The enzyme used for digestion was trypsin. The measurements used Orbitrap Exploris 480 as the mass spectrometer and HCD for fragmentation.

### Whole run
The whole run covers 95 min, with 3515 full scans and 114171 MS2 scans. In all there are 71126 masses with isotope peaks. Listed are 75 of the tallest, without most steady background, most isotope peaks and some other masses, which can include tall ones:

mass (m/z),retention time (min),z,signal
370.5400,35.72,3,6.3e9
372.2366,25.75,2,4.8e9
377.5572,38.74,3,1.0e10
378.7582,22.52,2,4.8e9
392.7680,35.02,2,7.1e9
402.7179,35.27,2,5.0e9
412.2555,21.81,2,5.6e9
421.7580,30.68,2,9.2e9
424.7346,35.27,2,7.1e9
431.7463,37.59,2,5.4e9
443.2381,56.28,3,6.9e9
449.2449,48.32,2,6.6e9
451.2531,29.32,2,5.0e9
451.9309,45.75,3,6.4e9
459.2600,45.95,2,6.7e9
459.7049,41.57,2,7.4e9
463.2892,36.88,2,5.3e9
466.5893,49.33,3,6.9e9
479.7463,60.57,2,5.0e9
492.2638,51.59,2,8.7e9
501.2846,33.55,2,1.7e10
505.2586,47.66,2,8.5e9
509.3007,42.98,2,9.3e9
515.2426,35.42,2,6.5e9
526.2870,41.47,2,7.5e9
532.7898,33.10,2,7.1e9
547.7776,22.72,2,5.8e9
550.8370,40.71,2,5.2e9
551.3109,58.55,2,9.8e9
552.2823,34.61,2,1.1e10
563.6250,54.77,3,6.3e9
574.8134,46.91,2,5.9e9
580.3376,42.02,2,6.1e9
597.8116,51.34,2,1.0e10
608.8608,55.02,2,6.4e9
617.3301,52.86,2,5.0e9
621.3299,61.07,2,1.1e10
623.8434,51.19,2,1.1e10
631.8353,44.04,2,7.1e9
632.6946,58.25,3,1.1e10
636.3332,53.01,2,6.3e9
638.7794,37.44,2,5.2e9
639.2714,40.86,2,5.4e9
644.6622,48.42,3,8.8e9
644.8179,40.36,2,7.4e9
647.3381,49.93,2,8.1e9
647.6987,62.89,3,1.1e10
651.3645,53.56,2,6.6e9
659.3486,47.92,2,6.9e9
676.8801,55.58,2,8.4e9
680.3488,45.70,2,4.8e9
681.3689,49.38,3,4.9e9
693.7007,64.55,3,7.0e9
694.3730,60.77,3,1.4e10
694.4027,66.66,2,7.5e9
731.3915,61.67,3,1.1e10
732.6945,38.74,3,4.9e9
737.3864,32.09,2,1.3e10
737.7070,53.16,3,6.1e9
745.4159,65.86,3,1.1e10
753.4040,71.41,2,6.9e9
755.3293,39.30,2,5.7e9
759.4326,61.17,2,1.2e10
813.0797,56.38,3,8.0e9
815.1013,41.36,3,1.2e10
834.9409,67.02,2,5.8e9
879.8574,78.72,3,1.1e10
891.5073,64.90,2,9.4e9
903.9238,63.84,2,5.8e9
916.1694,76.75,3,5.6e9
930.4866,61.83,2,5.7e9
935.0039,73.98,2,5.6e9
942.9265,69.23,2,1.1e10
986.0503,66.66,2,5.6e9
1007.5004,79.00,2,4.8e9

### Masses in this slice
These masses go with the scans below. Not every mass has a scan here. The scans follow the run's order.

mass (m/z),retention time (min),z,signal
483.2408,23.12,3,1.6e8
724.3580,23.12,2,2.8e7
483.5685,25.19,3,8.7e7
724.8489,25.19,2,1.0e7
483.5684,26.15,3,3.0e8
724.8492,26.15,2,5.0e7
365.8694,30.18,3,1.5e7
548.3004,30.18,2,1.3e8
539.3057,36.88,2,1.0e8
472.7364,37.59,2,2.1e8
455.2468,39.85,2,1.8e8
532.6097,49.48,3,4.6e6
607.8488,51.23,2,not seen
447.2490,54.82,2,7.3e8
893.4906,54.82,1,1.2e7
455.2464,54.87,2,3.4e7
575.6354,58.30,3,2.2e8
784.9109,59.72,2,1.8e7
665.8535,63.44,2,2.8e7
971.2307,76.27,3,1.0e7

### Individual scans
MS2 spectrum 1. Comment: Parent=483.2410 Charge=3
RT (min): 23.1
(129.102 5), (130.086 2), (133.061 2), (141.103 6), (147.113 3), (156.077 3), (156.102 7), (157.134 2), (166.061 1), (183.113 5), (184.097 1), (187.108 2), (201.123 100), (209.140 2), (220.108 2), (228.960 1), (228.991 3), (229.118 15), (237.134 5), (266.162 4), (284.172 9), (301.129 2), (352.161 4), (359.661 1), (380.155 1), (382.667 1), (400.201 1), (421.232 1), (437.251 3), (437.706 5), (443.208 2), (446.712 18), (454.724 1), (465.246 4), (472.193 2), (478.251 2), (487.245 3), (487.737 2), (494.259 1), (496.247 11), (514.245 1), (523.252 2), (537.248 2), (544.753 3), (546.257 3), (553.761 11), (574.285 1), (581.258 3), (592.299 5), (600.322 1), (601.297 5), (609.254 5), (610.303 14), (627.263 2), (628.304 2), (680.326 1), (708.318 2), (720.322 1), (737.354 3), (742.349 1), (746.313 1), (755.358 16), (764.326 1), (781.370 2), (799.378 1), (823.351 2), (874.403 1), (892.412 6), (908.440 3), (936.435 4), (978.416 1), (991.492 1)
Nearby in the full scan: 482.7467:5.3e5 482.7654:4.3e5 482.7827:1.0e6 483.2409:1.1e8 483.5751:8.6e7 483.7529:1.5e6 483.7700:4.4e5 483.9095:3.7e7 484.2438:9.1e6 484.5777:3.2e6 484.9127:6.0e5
Proposed sequence: DIIDVHYNGHHK
Confidence: secure, 99%
Marked peaks:
  201.123 a2
  446.712 y7²⁺
  755.358 y6
  229.118 b2
  610.303 y10²⁺
  553.761 y9²⁺
  496.247 y8²⁺
  284.172 y2
  892.412 y7
  592.299 y5
  601.297 y10-H2O²⁺
  237.134 VH internal
  129.102 y1-H2O
  352.161 DVH internal
  266.162 y2-H2O
  465.246 IDVH internal
  147.113 y1
  544.753 y9-H2O²⁺
  130.086 y1-NH3
  478.251 y4
  487.737 y8-NH3²⁺
  472.193 HYNG internal
  301.129 HY internal
  209.140 VH-CO internal
  421.232 y3
  991.492 y8
  514.245 b9²⁺

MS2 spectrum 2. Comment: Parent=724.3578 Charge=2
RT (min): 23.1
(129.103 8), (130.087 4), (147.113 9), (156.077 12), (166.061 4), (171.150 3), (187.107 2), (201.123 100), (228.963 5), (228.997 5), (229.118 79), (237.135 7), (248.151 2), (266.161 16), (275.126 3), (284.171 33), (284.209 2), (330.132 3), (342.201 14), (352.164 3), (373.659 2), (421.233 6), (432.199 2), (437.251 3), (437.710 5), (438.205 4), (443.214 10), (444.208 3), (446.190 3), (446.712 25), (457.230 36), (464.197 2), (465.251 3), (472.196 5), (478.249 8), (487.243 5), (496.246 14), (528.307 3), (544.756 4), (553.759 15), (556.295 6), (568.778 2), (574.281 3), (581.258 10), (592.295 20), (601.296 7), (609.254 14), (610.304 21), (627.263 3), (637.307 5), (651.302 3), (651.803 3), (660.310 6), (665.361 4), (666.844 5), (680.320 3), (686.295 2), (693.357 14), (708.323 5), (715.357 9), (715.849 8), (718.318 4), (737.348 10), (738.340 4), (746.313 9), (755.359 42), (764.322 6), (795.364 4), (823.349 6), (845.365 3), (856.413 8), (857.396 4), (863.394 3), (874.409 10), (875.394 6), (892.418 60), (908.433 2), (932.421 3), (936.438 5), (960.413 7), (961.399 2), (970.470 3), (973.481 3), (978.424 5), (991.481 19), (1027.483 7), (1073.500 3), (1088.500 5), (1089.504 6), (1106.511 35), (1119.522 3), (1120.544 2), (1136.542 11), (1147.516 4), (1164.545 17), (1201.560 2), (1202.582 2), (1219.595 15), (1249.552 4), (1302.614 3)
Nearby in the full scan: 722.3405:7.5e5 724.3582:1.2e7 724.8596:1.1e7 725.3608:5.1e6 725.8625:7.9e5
The same neutral mass as scan 1, at another charge and at about the same time. Shared peaks include scan 1's y5, y6, y7, y7²⁺, y8, y8²⁺, y9²⁺ and y10²⁺.
Proposed sequence: DIIDVHYNGHHK
Confidence: secure, 99%
Marked peaks:
  201.123 a2
  229.118 b2
  892.418 y7
  755.359 y6
  457.230 b4
  1106.511 y9
  284.171 y2
  446.712 y7²⁺
  610.304 y10²⁺
  592.295 y5
  991.481 y8
  1164.545 b10
  266.161 y2-H2O
  1219.595 y10
  553.759 y9²⁺
  342.201 b3
  496.246 y8²⁺
  693.357 b6
  1136.542 a10
  715.357 p-H2O²⁺
  147.113 y1
  715.849 p-NH3²⁺
  856.413 b7
  129.103 y1-H2O
  478.249 y4
  601.296 y10-H2O²⁺
  237.135 VH internal
  1027.483 b9
  556.295 b5
  875.394 y7-NH3
  421.233 y3
  1089.504 y9-H2O+i
  1088.500 y9-H2O
  472.196 HYNG internal
  666.844 y11²⁺
  665.361 a6
  130.087 y1-NH3
  544.756 y9-H2O²⁺
  1147.516 b10-NH3
  970.470 b8
  352.164 DVH internal
  651.803 b11²⁺+i
  651.302 b11²⁺
  446.190 NGHH internal
  275.126 HH internal

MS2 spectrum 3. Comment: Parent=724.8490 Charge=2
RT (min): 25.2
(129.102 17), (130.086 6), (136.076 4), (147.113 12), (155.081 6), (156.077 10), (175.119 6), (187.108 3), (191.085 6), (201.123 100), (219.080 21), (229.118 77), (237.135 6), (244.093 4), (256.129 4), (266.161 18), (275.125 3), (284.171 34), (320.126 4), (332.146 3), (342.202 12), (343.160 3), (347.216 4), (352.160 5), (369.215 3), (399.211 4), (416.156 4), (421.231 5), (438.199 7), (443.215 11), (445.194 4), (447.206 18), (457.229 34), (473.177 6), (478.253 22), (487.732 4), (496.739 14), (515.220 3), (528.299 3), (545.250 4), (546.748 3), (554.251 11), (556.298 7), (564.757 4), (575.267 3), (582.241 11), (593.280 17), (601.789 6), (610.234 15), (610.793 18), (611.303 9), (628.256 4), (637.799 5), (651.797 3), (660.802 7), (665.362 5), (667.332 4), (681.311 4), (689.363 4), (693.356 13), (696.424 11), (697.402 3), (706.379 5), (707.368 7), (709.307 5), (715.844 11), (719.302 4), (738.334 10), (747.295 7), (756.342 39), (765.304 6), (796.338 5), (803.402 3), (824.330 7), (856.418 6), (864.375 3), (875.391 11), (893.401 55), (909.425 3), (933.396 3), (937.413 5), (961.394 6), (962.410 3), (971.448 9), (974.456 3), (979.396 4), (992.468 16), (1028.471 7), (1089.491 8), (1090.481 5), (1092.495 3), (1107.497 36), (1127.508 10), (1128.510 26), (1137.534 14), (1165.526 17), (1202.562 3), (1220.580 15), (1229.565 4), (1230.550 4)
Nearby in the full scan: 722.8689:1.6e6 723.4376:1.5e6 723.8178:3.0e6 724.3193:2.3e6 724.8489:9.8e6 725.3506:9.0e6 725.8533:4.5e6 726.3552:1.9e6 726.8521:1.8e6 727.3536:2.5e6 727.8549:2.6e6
Compared with scan 1, this peptide measures about 0.98 Da heavier. Recurring here: scan 1's b2, y1, y2, y3 and y4. Moved by the same mass, divided by the ion's charge: that scan's y5 to 593.280, y6 to 756.342, y7 to 893.401, y7²⁺ to 447.206, y8 to 992.468.
Proposed sequence: DIIDVHYN[Deamidated]GHHK
Confidence: secure, 99%
Marked peaks:
  201.123 a2
  229.118 b2
  893.401 y7
  756.342 y6
  1107.497 y9
  457.229 b4
  284.171 y2
  478.253 y4
  266.161 y2-H2O
  447.206 y7²⁺
  610.793 y10²⁺
  1165.526 b10
  593.280 y5
  129.102 y1-H2O
  992.468 y8
  1220.580 y10
  496.739 y8²⁺
  1137.534 a10
  693.356 b6
  342.202 b3
  147.113 y1
  715.844 p-H2O²⁺
  554.251 y9²⁺
  971.448 b8
  1089.491 y9-H2O
  556.298 b5
  1028.471 b9
  237.135 VH internal
  473.177 HYN[Deamidated]G internal
  856.418 b7
  601.789 y10-H2O²⁺
  130.086 y1-NH3
  665.362 a6
  421.231 y3
  352.160 DVH internal
  136.076 imm Y
  416.156 HYN[Deamidated] internal
  545.250 y9-H2O²⁺
  667.332 y11²⁺
  651.797 b11²⁺
  528.299 a5
  1202.562 y10-H2O
  275.125 HH internal
  332.146 GHH internal

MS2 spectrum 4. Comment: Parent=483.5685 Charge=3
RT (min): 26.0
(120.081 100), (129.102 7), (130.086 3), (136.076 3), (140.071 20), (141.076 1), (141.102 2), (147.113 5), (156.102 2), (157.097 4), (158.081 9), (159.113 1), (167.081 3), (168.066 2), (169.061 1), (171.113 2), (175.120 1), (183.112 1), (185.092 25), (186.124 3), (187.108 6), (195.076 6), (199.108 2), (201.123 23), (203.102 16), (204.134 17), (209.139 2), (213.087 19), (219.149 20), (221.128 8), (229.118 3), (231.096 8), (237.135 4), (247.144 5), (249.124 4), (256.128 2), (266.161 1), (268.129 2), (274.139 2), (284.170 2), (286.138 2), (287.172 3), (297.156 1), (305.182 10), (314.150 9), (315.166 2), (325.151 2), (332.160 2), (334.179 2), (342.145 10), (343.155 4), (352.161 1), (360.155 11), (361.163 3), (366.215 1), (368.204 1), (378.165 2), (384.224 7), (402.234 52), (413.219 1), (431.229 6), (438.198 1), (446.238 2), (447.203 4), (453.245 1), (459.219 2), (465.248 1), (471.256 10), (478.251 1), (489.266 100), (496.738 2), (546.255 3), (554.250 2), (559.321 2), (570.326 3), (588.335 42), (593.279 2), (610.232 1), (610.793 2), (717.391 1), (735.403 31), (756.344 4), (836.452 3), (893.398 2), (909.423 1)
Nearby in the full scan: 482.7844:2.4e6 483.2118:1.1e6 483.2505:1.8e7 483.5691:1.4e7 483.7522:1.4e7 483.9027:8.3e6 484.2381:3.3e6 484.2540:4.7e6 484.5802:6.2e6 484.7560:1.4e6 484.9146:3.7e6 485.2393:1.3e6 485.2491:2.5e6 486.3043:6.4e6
Same neutral mass as scan 3, at another charge. The peaks in common include scan 3's y4, y5, y6, y7, y7²⁺, y8²⁺, y9²⁺ and y10²⁺.
Proposed sequence: DIIDVHYN[Deamidated]GHHK
Confidence: probable, 90%
Marked peaks:
  201.123 a2
  129.102 y1-H2O
  147.113 y1
  756.344 y6
  447.203 y7²⁺
  229.118 b2
  136.076 imm Y
  130.086 y1-NH3
  284.170 y2
  610.793 y10²⁺
  893.398 y7
  496.738 y8²⁺
  554.250 y9²⁺
  593.279 y5
  266.161 y2-H2O
  478.251 y4

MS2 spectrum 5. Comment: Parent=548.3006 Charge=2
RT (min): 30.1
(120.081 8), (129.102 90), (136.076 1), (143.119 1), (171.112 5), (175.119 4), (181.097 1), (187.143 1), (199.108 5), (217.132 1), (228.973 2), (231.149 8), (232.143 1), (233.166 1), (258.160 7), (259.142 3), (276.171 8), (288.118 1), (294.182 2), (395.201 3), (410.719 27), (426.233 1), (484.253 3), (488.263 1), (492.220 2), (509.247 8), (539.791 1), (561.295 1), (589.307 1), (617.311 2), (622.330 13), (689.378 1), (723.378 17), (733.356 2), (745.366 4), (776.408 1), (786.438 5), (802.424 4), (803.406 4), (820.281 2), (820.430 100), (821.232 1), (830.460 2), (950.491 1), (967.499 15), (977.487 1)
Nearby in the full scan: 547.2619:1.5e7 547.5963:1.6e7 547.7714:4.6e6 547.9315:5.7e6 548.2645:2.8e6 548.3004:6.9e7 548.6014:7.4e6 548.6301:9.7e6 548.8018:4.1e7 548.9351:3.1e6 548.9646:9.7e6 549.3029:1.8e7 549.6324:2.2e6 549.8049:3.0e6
Proposed sequence: KFPTINYGR
Confidence: secure, 99%
Marked peaks:
  820.430 y7
  410.719 y7²⁺
  723.378 y6
  967.499 y8
  622.330 y5
  120.081 imm F
  276.171 b2
  509.247 y4
  258.160 b2-H2O
  199.108 PT internal
  171.112 PT-CO internal
  802.424 y7-H2O
  175.119 y1
  803.406 y7-NH3
  484.253 y8²⁺
  259.142 b2-NH3
  395.201 y3
  492.220 y4-NH3
  294.182 b5²⁺
  181.097 PT-H2O internal
  426.233 PTIN internal
  232.143 y2
  539.791 p-NH3²⁺
  136.076 imm Y

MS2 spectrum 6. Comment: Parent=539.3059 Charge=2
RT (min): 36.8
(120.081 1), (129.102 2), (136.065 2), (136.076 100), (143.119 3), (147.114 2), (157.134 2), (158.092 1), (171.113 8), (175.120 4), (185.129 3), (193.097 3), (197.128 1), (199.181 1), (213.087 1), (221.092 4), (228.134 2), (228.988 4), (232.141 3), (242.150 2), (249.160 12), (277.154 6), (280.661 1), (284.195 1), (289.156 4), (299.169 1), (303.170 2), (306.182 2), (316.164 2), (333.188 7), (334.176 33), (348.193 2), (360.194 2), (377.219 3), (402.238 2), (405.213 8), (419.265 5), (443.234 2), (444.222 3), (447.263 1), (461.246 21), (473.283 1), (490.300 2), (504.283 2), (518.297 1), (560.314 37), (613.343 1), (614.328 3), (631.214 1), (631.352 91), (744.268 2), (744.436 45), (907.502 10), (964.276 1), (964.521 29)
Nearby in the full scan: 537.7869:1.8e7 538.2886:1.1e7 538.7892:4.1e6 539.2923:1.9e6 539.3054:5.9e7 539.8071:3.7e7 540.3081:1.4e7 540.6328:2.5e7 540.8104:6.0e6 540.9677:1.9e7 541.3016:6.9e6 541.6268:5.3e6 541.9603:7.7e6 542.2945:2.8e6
Proposed sequence: LGYLAVQTGR
Confidence: secure, 99%
Marked peaks:
  136.076 imm Y
  631.352 y6
  744.436 y7
  560.314 y5
  334.176 b3
  964.521 y9
  461.246 y4
  249.160 YL-CO internal
  907.502 y8
  171.113 b2
  405.213 GYLA internal
  333.188 y3
  277.154 YL internal
  419.265 a4
  221.092 GY internal
  175.120 y1
  193.097 GY-CO internal
  232.141 y2
  143.119 a2
  444.222 y4-NH3
  614.328 y6-NH3
  185.129 LA internal
  316.164 b3-H2O
  443.234 y4-H2O
  490.300 a5
  228.134 VQ internal
  306.182 a3
  348.193 YLA internal
  157.134 LA-CO internal
  447.263 b4
  518.297 b5
  299.169 AVQ internal
  280.661 y5²⁺
  158.092 y1-NH3
  284.195 LAV internal
  613.343 y6-H2O

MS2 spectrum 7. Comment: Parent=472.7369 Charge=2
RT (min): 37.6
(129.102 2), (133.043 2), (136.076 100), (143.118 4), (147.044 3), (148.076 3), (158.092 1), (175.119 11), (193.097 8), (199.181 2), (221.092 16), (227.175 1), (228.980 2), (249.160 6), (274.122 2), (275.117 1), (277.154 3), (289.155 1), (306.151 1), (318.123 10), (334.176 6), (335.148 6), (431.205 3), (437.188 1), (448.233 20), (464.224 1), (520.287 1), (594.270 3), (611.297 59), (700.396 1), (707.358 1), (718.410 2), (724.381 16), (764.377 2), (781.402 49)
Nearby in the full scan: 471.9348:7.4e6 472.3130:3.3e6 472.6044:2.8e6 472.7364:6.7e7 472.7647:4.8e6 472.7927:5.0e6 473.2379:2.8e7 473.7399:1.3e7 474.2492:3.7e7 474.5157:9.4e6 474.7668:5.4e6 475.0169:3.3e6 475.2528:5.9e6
Proposed sequence: YGIYLC[Carbamidomethyl]R
Confidence: secure, 99%
Marked peaks:
  136.076 imm Y
  611.297 y4
  781.402 y6
  448.233 y3
  724.381 y5
  221.092 b2
  175.119 y1
  318.123 y2-NH3
  193.097 a2
  335.148 y2
  334.176 b3
  249.160 IY-CO internal
  594.270 y4-NH3
  431.205 y3-NH3
  277.154 IY internal
  133.043 imm C(cam)
  274.122 LC[Carbamidomethyl] internal
  764.377 y6-NH3
  158.092 y1-NH3
  464.224 p-NH3²⁺
  437.188 YLC[Carbamidomethyl] internal
  306.151 y4²⁺
  707.358 y5-NH3

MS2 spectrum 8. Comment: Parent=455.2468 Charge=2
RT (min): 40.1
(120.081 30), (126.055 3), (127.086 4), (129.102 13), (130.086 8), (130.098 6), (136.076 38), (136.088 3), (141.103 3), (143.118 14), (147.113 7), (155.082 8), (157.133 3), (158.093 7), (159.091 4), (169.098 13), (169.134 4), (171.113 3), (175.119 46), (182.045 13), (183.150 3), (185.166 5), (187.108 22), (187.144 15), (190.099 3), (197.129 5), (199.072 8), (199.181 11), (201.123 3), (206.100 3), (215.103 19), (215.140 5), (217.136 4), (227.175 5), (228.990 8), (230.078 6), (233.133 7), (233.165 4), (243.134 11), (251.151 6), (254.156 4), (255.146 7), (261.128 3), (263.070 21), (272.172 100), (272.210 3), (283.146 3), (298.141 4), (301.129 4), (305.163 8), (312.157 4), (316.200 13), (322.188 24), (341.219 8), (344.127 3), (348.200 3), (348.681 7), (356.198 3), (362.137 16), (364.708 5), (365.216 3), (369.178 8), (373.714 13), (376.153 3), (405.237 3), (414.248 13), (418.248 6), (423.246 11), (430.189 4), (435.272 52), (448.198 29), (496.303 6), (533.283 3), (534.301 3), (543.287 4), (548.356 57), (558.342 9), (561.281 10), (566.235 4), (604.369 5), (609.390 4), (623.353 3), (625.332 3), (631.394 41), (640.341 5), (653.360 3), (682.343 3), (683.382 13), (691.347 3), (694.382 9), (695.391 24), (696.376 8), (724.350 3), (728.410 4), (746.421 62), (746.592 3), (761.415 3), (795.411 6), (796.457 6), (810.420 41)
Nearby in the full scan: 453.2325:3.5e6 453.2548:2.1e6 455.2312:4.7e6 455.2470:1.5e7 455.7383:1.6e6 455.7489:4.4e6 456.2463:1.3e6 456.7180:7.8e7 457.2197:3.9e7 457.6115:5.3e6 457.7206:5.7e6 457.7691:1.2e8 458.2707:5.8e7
Proposed sequence: VDM[Oxidation]IIFR
Confidence: secure, 99%
Marked peaks:
  746.421 y6-CH4SO
  548.356 y4
  435.272 y3
  175.119 y1
  631.394 y5-CH4SO
  810.420 y6
  120.081 imm F
  695.391 y5
  322.188 y2
  187.108 a2
  215.103 b2
  362.137 b3
  316.200 y5-CH4SO²⁺
  423.246 p-CH4SO²⁺
  305.163 y2-NH3
  158.093 y1-NH3
  418.248 y3-NH3
  298.141 b3-CH4SO
  348.200 y5²⁺
  344.127 b3-H2O
  376.153 DM[Oxidation]I internal

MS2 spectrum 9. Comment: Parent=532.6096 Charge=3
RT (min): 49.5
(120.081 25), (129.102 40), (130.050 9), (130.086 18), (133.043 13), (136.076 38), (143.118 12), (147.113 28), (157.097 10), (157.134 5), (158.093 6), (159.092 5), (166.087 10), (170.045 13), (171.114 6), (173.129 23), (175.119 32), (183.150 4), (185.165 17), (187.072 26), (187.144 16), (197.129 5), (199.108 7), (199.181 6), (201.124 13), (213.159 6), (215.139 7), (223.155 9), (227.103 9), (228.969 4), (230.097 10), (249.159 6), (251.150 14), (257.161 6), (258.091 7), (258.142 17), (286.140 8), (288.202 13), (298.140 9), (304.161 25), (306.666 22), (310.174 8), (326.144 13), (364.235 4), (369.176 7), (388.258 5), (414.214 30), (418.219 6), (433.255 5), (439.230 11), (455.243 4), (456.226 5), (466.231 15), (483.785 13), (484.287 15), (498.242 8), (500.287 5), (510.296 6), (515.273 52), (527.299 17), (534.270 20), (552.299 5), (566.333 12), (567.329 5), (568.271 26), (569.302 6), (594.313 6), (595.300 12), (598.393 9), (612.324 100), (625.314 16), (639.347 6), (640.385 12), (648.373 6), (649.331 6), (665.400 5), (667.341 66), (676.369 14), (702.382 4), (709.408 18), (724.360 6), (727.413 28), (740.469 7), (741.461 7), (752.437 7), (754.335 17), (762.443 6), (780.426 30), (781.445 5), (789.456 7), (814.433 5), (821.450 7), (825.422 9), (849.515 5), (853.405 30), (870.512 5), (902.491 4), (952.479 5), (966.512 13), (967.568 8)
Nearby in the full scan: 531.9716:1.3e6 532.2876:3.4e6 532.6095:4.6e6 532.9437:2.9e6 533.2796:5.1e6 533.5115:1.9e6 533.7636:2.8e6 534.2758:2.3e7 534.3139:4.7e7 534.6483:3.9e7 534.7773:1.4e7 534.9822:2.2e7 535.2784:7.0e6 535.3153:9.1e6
Proposed sequence: YIHLLSPC[Carbamidomethyl]PPGWR
Confidence: secure, 99%
Marked peaks:
  612.324 y5
  515.273 y4
  136.076 imm Y
  175.119 y1
  414.214 b3
  727.413 b6
  306.666 y5²⁺
  709.408 b6-H2O
  258.142 y4²⁺
  527.299 b4
  133.043 imm C(cam)
  595.300 y5-NH3
  640.385 b5
  498.242 y4-NH3
  418.219 y3
  249.159 a2
  158.093 y1-NH3
  159.092 imm W
  364.235 IHL internal

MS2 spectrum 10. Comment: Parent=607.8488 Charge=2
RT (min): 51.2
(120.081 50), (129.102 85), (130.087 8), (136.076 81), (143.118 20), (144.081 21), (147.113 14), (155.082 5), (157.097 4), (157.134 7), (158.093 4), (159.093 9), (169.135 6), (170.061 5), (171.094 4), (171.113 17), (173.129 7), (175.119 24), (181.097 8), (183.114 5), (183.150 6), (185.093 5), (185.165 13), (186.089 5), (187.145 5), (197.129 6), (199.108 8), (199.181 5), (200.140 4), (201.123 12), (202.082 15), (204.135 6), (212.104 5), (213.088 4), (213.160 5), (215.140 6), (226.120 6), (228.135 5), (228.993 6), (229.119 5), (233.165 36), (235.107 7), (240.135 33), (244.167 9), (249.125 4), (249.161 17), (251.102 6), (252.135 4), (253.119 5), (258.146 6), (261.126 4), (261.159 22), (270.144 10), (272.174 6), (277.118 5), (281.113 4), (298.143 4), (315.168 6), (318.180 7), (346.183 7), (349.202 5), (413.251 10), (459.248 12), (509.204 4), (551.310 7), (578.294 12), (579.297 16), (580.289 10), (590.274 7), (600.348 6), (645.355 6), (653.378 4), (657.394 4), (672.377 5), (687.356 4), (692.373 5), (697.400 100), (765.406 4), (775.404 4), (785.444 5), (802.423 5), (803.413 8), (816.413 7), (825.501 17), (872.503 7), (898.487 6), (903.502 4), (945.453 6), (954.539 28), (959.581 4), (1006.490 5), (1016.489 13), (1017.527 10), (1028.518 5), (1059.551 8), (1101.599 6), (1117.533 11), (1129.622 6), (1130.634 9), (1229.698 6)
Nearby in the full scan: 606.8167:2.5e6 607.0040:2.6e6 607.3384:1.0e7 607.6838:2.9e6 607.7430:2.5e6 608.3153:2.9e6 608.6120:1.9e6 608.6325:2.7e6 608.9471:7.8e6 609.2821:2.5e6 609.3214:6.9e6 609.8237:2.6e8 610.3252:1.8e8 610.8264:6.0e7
Proposed sequence: IFEKPNITPR
Confidence: secure, 99%
Marked peaks:
  697.400 y6
  120.081 imm F
  233.165 a2
  954.539 y8
  175.119 y1
  261.159 b2
  825.501 y7
  413.251 y7²⁺
  551.310 y9²⁺
  1101.599 y9
  272.174 y2
  600.348 y5
  349.202 y6²⁺
  158.093 y1-NH3

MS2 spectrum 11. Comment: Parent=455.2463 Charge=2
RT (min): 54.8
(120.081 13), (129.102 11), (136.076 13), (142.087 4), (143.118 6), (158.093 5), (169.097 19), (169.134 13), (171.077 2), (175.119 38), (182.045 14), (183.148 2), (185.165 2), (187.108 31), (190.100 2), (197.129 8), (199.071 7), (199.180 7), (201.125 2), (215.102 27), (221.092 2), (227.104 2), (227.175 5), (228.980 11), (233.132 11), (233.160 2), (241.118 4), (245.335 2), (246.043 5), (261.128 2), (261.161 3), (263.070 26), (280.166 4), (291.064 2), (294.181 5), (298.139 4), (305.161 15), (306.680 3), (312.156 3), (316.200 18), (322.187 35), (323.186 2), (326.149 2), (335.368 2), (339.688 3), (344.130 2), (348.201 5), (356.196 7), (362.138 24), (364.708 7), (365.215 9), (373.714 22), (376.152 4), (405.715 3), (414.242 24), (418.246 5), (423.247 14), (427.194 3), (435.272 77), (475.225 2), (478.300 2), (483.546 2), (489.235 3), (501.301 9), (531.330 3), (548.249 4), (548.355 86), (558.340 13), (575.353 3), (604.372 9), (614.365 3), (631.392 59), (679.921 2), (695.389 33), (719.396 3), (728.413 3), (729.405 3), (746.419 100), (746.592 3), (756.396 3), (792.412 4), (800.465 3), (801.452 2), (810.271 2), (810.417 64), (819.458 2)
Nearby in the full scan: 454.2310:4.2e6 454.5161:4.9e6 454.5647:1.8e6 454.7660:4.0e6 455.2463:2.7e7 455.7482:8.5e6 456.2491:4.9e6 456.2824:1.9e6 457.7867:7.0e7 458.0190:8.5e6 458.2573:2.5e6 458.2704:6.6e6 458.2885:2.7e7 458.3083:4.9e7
The same precursor as scan 8, but 15 min later. Recurring here: scan 8's b3, y1, y2, y3, y4, y5, y5²⁺ and y6.
Proposed sequence: VDM[Oxidation]IIFR
Confidence: secure, 99%
Marked peaks:
  746.419 y6-CH4SO
  548.355 y4
  435.272 y3
  810.417 y6
  631.392 y5-CH4SO
  175.119 y1
  322.187 y2
  695.389 y5
  187.108 a2
  215.102 b2
  263.070 DM[Oxidation] internal
  362.138 b3
  373.714 y6-CH4SO²⁺
  316.200 y5-CH4SO²⁺
  305.161 y2-NH3
  423.247 p-CH4SO²⁺
  120.081 imm F
  233.132 M[Oxidation]I-CO internal
  199.180 II-CO internal
  348.201 y5²⁺
  158.093 y1-NH3
  227.175 II internal
  418.246 y3-NH3
  376.152 DM[Oxidation]I internal
  298.139 b3-CH4SO
  792.412 y6-H2O
  261.161 IF internal
  531.330 y4-NH3
  405.715 y6²⁺
  339.688 y5-NH3²⁺
  489.235 DM[Oxidation]II internal
  475.225 b4
  261.128 M[Oxidation]I internal
  344.130 b3-H2O

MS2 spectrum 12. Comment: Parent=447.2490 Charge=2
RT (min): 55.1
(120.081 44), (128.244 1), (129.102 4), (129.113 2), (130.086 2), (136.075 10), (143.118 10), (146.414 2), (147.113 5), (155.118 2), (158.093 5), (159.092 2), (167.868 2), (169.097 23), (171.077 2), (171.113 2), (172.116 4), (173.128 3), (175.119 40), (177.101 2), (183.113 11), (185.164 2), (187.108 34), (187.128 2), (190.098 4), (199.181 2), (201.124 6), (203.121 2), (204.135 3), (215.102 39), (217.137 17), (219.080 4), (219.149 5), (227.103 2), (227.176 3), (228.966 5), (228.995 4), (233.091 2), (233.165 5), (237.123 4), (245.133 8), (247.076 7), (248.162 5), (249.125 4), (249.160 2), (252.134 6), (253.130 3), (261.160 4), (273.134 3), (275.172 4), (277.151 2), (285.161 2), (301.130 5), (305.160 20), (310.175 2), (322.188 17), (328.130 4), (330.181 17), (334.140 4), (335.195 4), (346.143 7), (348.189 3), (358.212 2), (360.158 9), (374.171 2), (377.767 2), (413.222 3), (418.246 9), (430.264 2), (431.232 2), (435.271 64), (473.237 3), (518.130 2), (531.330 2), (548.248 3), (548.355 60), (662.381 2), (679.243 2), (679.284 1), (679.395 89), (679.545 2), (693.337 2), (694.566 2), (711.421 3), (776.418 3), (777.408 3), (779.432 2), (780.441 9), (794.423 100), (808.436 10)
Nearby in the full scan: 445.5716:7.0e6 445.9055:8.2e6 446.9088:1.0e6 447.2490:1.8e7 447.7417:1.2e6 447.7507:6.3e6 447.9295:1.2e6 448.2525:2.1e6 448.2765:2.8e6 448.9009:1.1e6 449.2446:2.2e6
Against scan 11, the neutral mass is about 15.99 Da lighter. The peaks in common include that scan's b2, y1, y2, y3 and y4. Shifted by that mass: scan 11's b3 to 346.143, y5 to 679.395, y6 to 794.423.
Proposed sequence: VDMIIFR
Confidence: secure, 99%
Marked peaks:
  794.423 y6
  679.395 y5
  435.271 y3
  548.355 y4
  120.081 imm F
  175.119 y1
  215.102 b2
  187.108 a2
  305.160 y2-NH3
  322.188 y2
  217.137 MI-CO internal
  418.246 y3-NH3
  360.158 DMI internal
  245.133 MI internal
  247.076 DM internal
  346.143 b3
  233.165 IF-CO internal
  158.093 y1-NH3
  261.160 IF internal
  219.080 DM-CO internal
  328.130 b3-H2O
  227.176 II internal
  776.418 y6-H2O
  531.330 y4-NH3
  199.181 II-CO internal
  129.113 imm R

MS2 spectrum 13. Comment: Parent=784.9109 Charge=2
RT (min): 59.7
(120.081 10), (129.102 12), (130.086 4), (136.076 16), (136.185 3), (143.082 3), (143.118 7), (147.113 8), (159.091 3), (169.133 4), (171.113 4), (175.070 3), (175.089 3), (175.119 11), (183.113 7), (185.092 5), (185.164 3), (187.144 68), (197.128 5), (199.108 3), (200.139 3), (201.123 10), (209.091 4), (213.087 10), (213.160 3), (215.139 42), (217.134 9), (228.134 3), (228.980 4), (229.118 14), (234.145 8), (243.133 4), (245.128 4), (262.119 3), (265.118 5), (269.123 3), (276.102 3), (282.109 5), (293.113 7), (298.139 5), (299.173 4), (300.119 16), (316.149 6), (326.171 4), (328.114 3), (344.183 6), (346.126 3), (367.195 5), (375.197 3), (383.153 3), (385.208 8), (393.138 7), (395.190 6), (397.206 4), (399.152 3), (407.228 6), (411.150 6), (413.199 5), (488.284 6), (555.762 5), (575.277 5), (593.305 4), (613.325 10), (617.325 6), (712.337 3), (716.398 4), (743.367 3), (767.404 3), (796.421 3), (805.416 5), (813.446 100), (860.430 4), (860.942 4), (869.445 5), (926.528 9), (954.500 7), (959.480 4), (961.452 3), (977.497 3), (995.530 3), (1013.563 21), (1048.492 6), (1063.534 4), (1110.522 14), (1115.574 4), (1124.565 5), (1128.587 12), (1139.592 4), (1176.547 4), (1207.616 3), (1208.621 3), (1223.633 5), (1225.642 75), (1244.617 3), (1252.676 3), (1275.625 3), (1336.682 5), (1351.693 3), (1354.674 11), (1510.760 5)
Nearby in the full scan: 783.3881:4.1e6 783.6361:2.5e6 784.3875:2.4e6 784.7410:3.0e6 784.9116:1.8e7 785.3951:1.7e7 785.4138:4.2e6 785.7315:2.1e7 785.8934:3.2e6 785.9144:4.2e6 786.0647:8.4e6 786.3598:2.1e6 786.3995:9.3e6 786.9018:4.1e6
Proposed sequence: TLEPDSLPVELAER
Confidence: secure, 99%
Marked peaks:
  813.446 y7
  1225.642 y11
  187.144 a2
  215.139 b2
  1013.563 y9
  300.119 PDS internal
  229.118 VE internal
  1128.587 y10
  1354.674 y12
  175.119 y1
  213.087 PD internal
  201.123 SL internal
  613.325 y11²⁺
  926.528 y8
  183.113 SL-H2O internal
  407.228 y7²⁺
  488.284 y4
  344.183 b3
  316.149 DSL internal
  617.325 y5
  413.199 PDSL internal
  282.109 PDS-H2O internal
  298.139 DSL-H2O internal
  1336.682 y12-H2O
  185.092 PD-CO internal
  197.128 b2-H2O
  243.133 LE internal
  326.171 b3-H2O
  1063.534 b10-H2O
  716.398 y6
  375.197 y3
  1208.621 y11-NH3
  796.421 y7-NH3

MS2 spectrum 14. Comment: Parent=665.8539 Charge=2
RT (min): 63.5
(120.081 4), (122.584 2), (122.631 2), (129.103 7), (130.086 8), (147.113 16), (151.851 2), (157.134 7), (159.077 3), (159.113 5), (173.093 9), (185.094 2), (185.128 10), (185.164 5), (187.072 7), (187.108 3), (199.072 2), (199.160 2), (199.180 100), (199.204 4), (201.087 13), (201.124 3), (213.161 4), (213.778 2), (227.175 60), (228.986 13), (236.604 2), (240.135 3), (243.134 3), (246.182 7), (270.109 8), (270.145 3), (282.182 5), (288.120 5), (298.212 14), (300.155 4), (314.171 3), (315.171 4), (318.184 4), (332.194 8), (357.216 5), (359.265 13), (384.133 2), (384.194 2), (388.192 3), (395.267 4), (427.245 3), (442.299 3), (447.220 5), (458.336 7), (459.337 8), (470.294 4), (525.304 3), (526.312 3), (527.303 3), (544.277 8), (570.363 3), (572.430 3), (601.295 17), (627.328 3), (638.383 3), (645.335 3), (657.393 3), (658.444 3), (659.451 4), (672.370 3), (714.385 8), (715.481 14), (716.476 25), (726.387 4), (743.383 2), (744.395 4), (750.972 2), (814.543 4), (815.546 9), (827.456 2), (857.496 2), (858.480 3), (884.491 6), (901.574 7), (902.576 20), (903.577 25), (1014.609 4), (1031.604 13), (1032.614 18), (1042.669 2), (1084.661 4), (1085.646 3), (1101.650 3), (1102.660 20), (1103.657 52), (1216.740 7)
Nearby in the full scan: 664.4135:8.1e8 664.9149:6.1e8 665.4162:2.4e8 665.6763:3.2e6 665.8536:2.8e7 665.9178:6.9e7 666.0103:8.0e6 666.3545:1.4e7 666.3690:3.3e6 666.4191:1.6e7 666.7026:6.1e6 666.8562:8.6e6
Proposed sequence: GEIFGLLGPN[Deamidated]GAGK
Confidence: probable, 90%
Marked peaks:
  601.295 y7
  147.113 y1
  130.086 y1-NH3
  714.385 y8
  544.277 y6
  332.194 y4
  187.072 b2
  129.103 y1-H2O
  884.491 b9
  447.220 b4
  120.081 imm F
  300.155 b3
  315.171 y4-NH3
  187.108 y2-NH3
  159.077 a2
  827.456 y9

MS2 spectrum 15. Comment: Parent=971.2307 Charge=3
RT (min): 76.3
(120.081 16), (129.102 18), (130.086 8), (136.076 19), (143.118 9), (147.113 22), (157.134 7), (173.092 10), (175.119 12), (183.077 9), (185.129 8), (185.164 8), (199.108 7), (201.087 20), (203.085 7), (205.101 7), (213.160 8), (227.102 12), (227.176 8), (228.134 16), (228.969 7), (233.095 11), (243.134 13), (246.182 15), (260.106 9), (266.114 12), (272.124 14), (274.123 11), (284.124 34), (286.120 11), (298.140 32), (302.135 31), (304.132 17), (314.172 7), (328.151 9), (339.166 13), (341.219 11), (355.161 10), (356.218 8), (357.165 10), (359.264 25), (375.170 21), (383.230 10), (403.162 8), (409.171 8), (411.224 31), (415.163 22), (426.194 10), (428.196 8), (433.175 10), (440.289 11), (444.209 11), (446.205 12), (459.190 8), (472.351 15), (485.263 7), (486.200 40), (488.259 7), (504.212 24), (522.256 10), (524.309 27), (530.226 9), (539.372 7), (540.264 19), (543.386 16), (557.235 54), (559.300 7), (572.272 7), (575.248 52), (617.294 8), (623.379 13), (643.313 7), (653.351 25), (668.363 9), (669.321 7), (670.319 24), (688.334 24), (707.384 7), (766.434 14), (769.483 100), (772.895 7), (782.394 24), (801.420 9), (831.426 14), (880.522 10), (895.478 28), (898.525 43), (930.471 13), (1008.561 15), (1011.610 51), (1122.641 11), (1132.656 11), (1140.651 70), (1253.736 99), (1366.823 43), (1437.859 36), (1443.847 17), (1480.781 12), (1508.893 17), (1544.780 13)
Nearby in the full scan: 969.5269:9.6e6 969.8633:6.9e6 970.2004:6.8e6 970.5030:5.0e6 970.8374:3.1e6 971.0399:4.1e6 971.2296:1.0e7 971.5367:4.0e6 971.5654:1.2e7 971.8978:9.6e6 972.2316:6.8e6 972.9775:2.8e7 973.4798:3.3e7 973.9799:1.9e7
Proposed sequence: GGLIVVVPAEKEIYPTLSTSLALVNSLK
Confidence: probable, 90%
Marked peaks:
  147.113 y1
  136.076 imm Y
  129.102 y1-H2O
  1443.847 y14
  228.134 b3
  623.379 y12²⁺
  341.219 b4
  1132.656 y11
  440.289 b5
  130.086 y1-NH3
Apparently also in the isolation window: EATMAAILELEPEAIIVK (2+, m/z 971.03): b2 201.087, y2 246.182, b3 302.135, y3 359.264, b4 433.175, y4 472.351, b5 504.212, y5 543.386, b6 575.248, b7 688.334, y7 769.483, b8 801.420, y8 898.525, y9 1011.610, y10 1140.651, y11 1253.736, y12 1366.823, y13 1437.859, y14 1508.893

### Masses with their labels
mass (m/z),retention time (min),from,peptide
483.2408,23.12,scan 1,DIIDVHYNGHHK
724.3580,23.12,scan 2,DIIDVHYNGHHK
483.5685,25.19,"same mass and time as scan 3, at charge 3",DIIDVHYN[Deamidated]GHHK
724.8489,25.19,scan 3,DIIDVHYN[Deamidated]GHHK
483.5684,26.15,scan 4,DIIDVHYN[Deamidated]GHHK
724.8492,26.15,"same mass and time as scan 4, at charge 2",DIIDVHYN[Deamidated]GHHK
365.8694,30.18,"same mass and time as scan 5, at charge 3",KFPTINYGR
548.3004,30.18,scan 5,KFPTINYGR
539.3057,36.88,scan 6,LGYLAVQTGR
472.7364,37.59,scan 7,YGIYLC[Carbamidomethyl]R
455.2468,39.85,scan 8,VDM[Oxidation]IIFR
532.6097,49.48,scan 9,YIHLLSPC[Carbamidomethyl]PPGWR
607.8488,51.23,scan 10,IFEKPNITPR
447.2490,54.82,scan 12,VDMIIFR
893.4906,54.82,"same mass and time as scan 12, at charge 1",VDMIIFR
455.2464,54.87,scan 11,VDM[Oxidation]IIFR
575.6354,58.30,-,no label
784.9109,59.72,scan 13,TLEPDSLPVELAER
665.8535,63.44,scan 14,GEIFGLLGPN[Deamidated]GAGK
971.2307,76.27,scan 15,GGLIVVVPAEKEIYPTLSTSLALVNSLK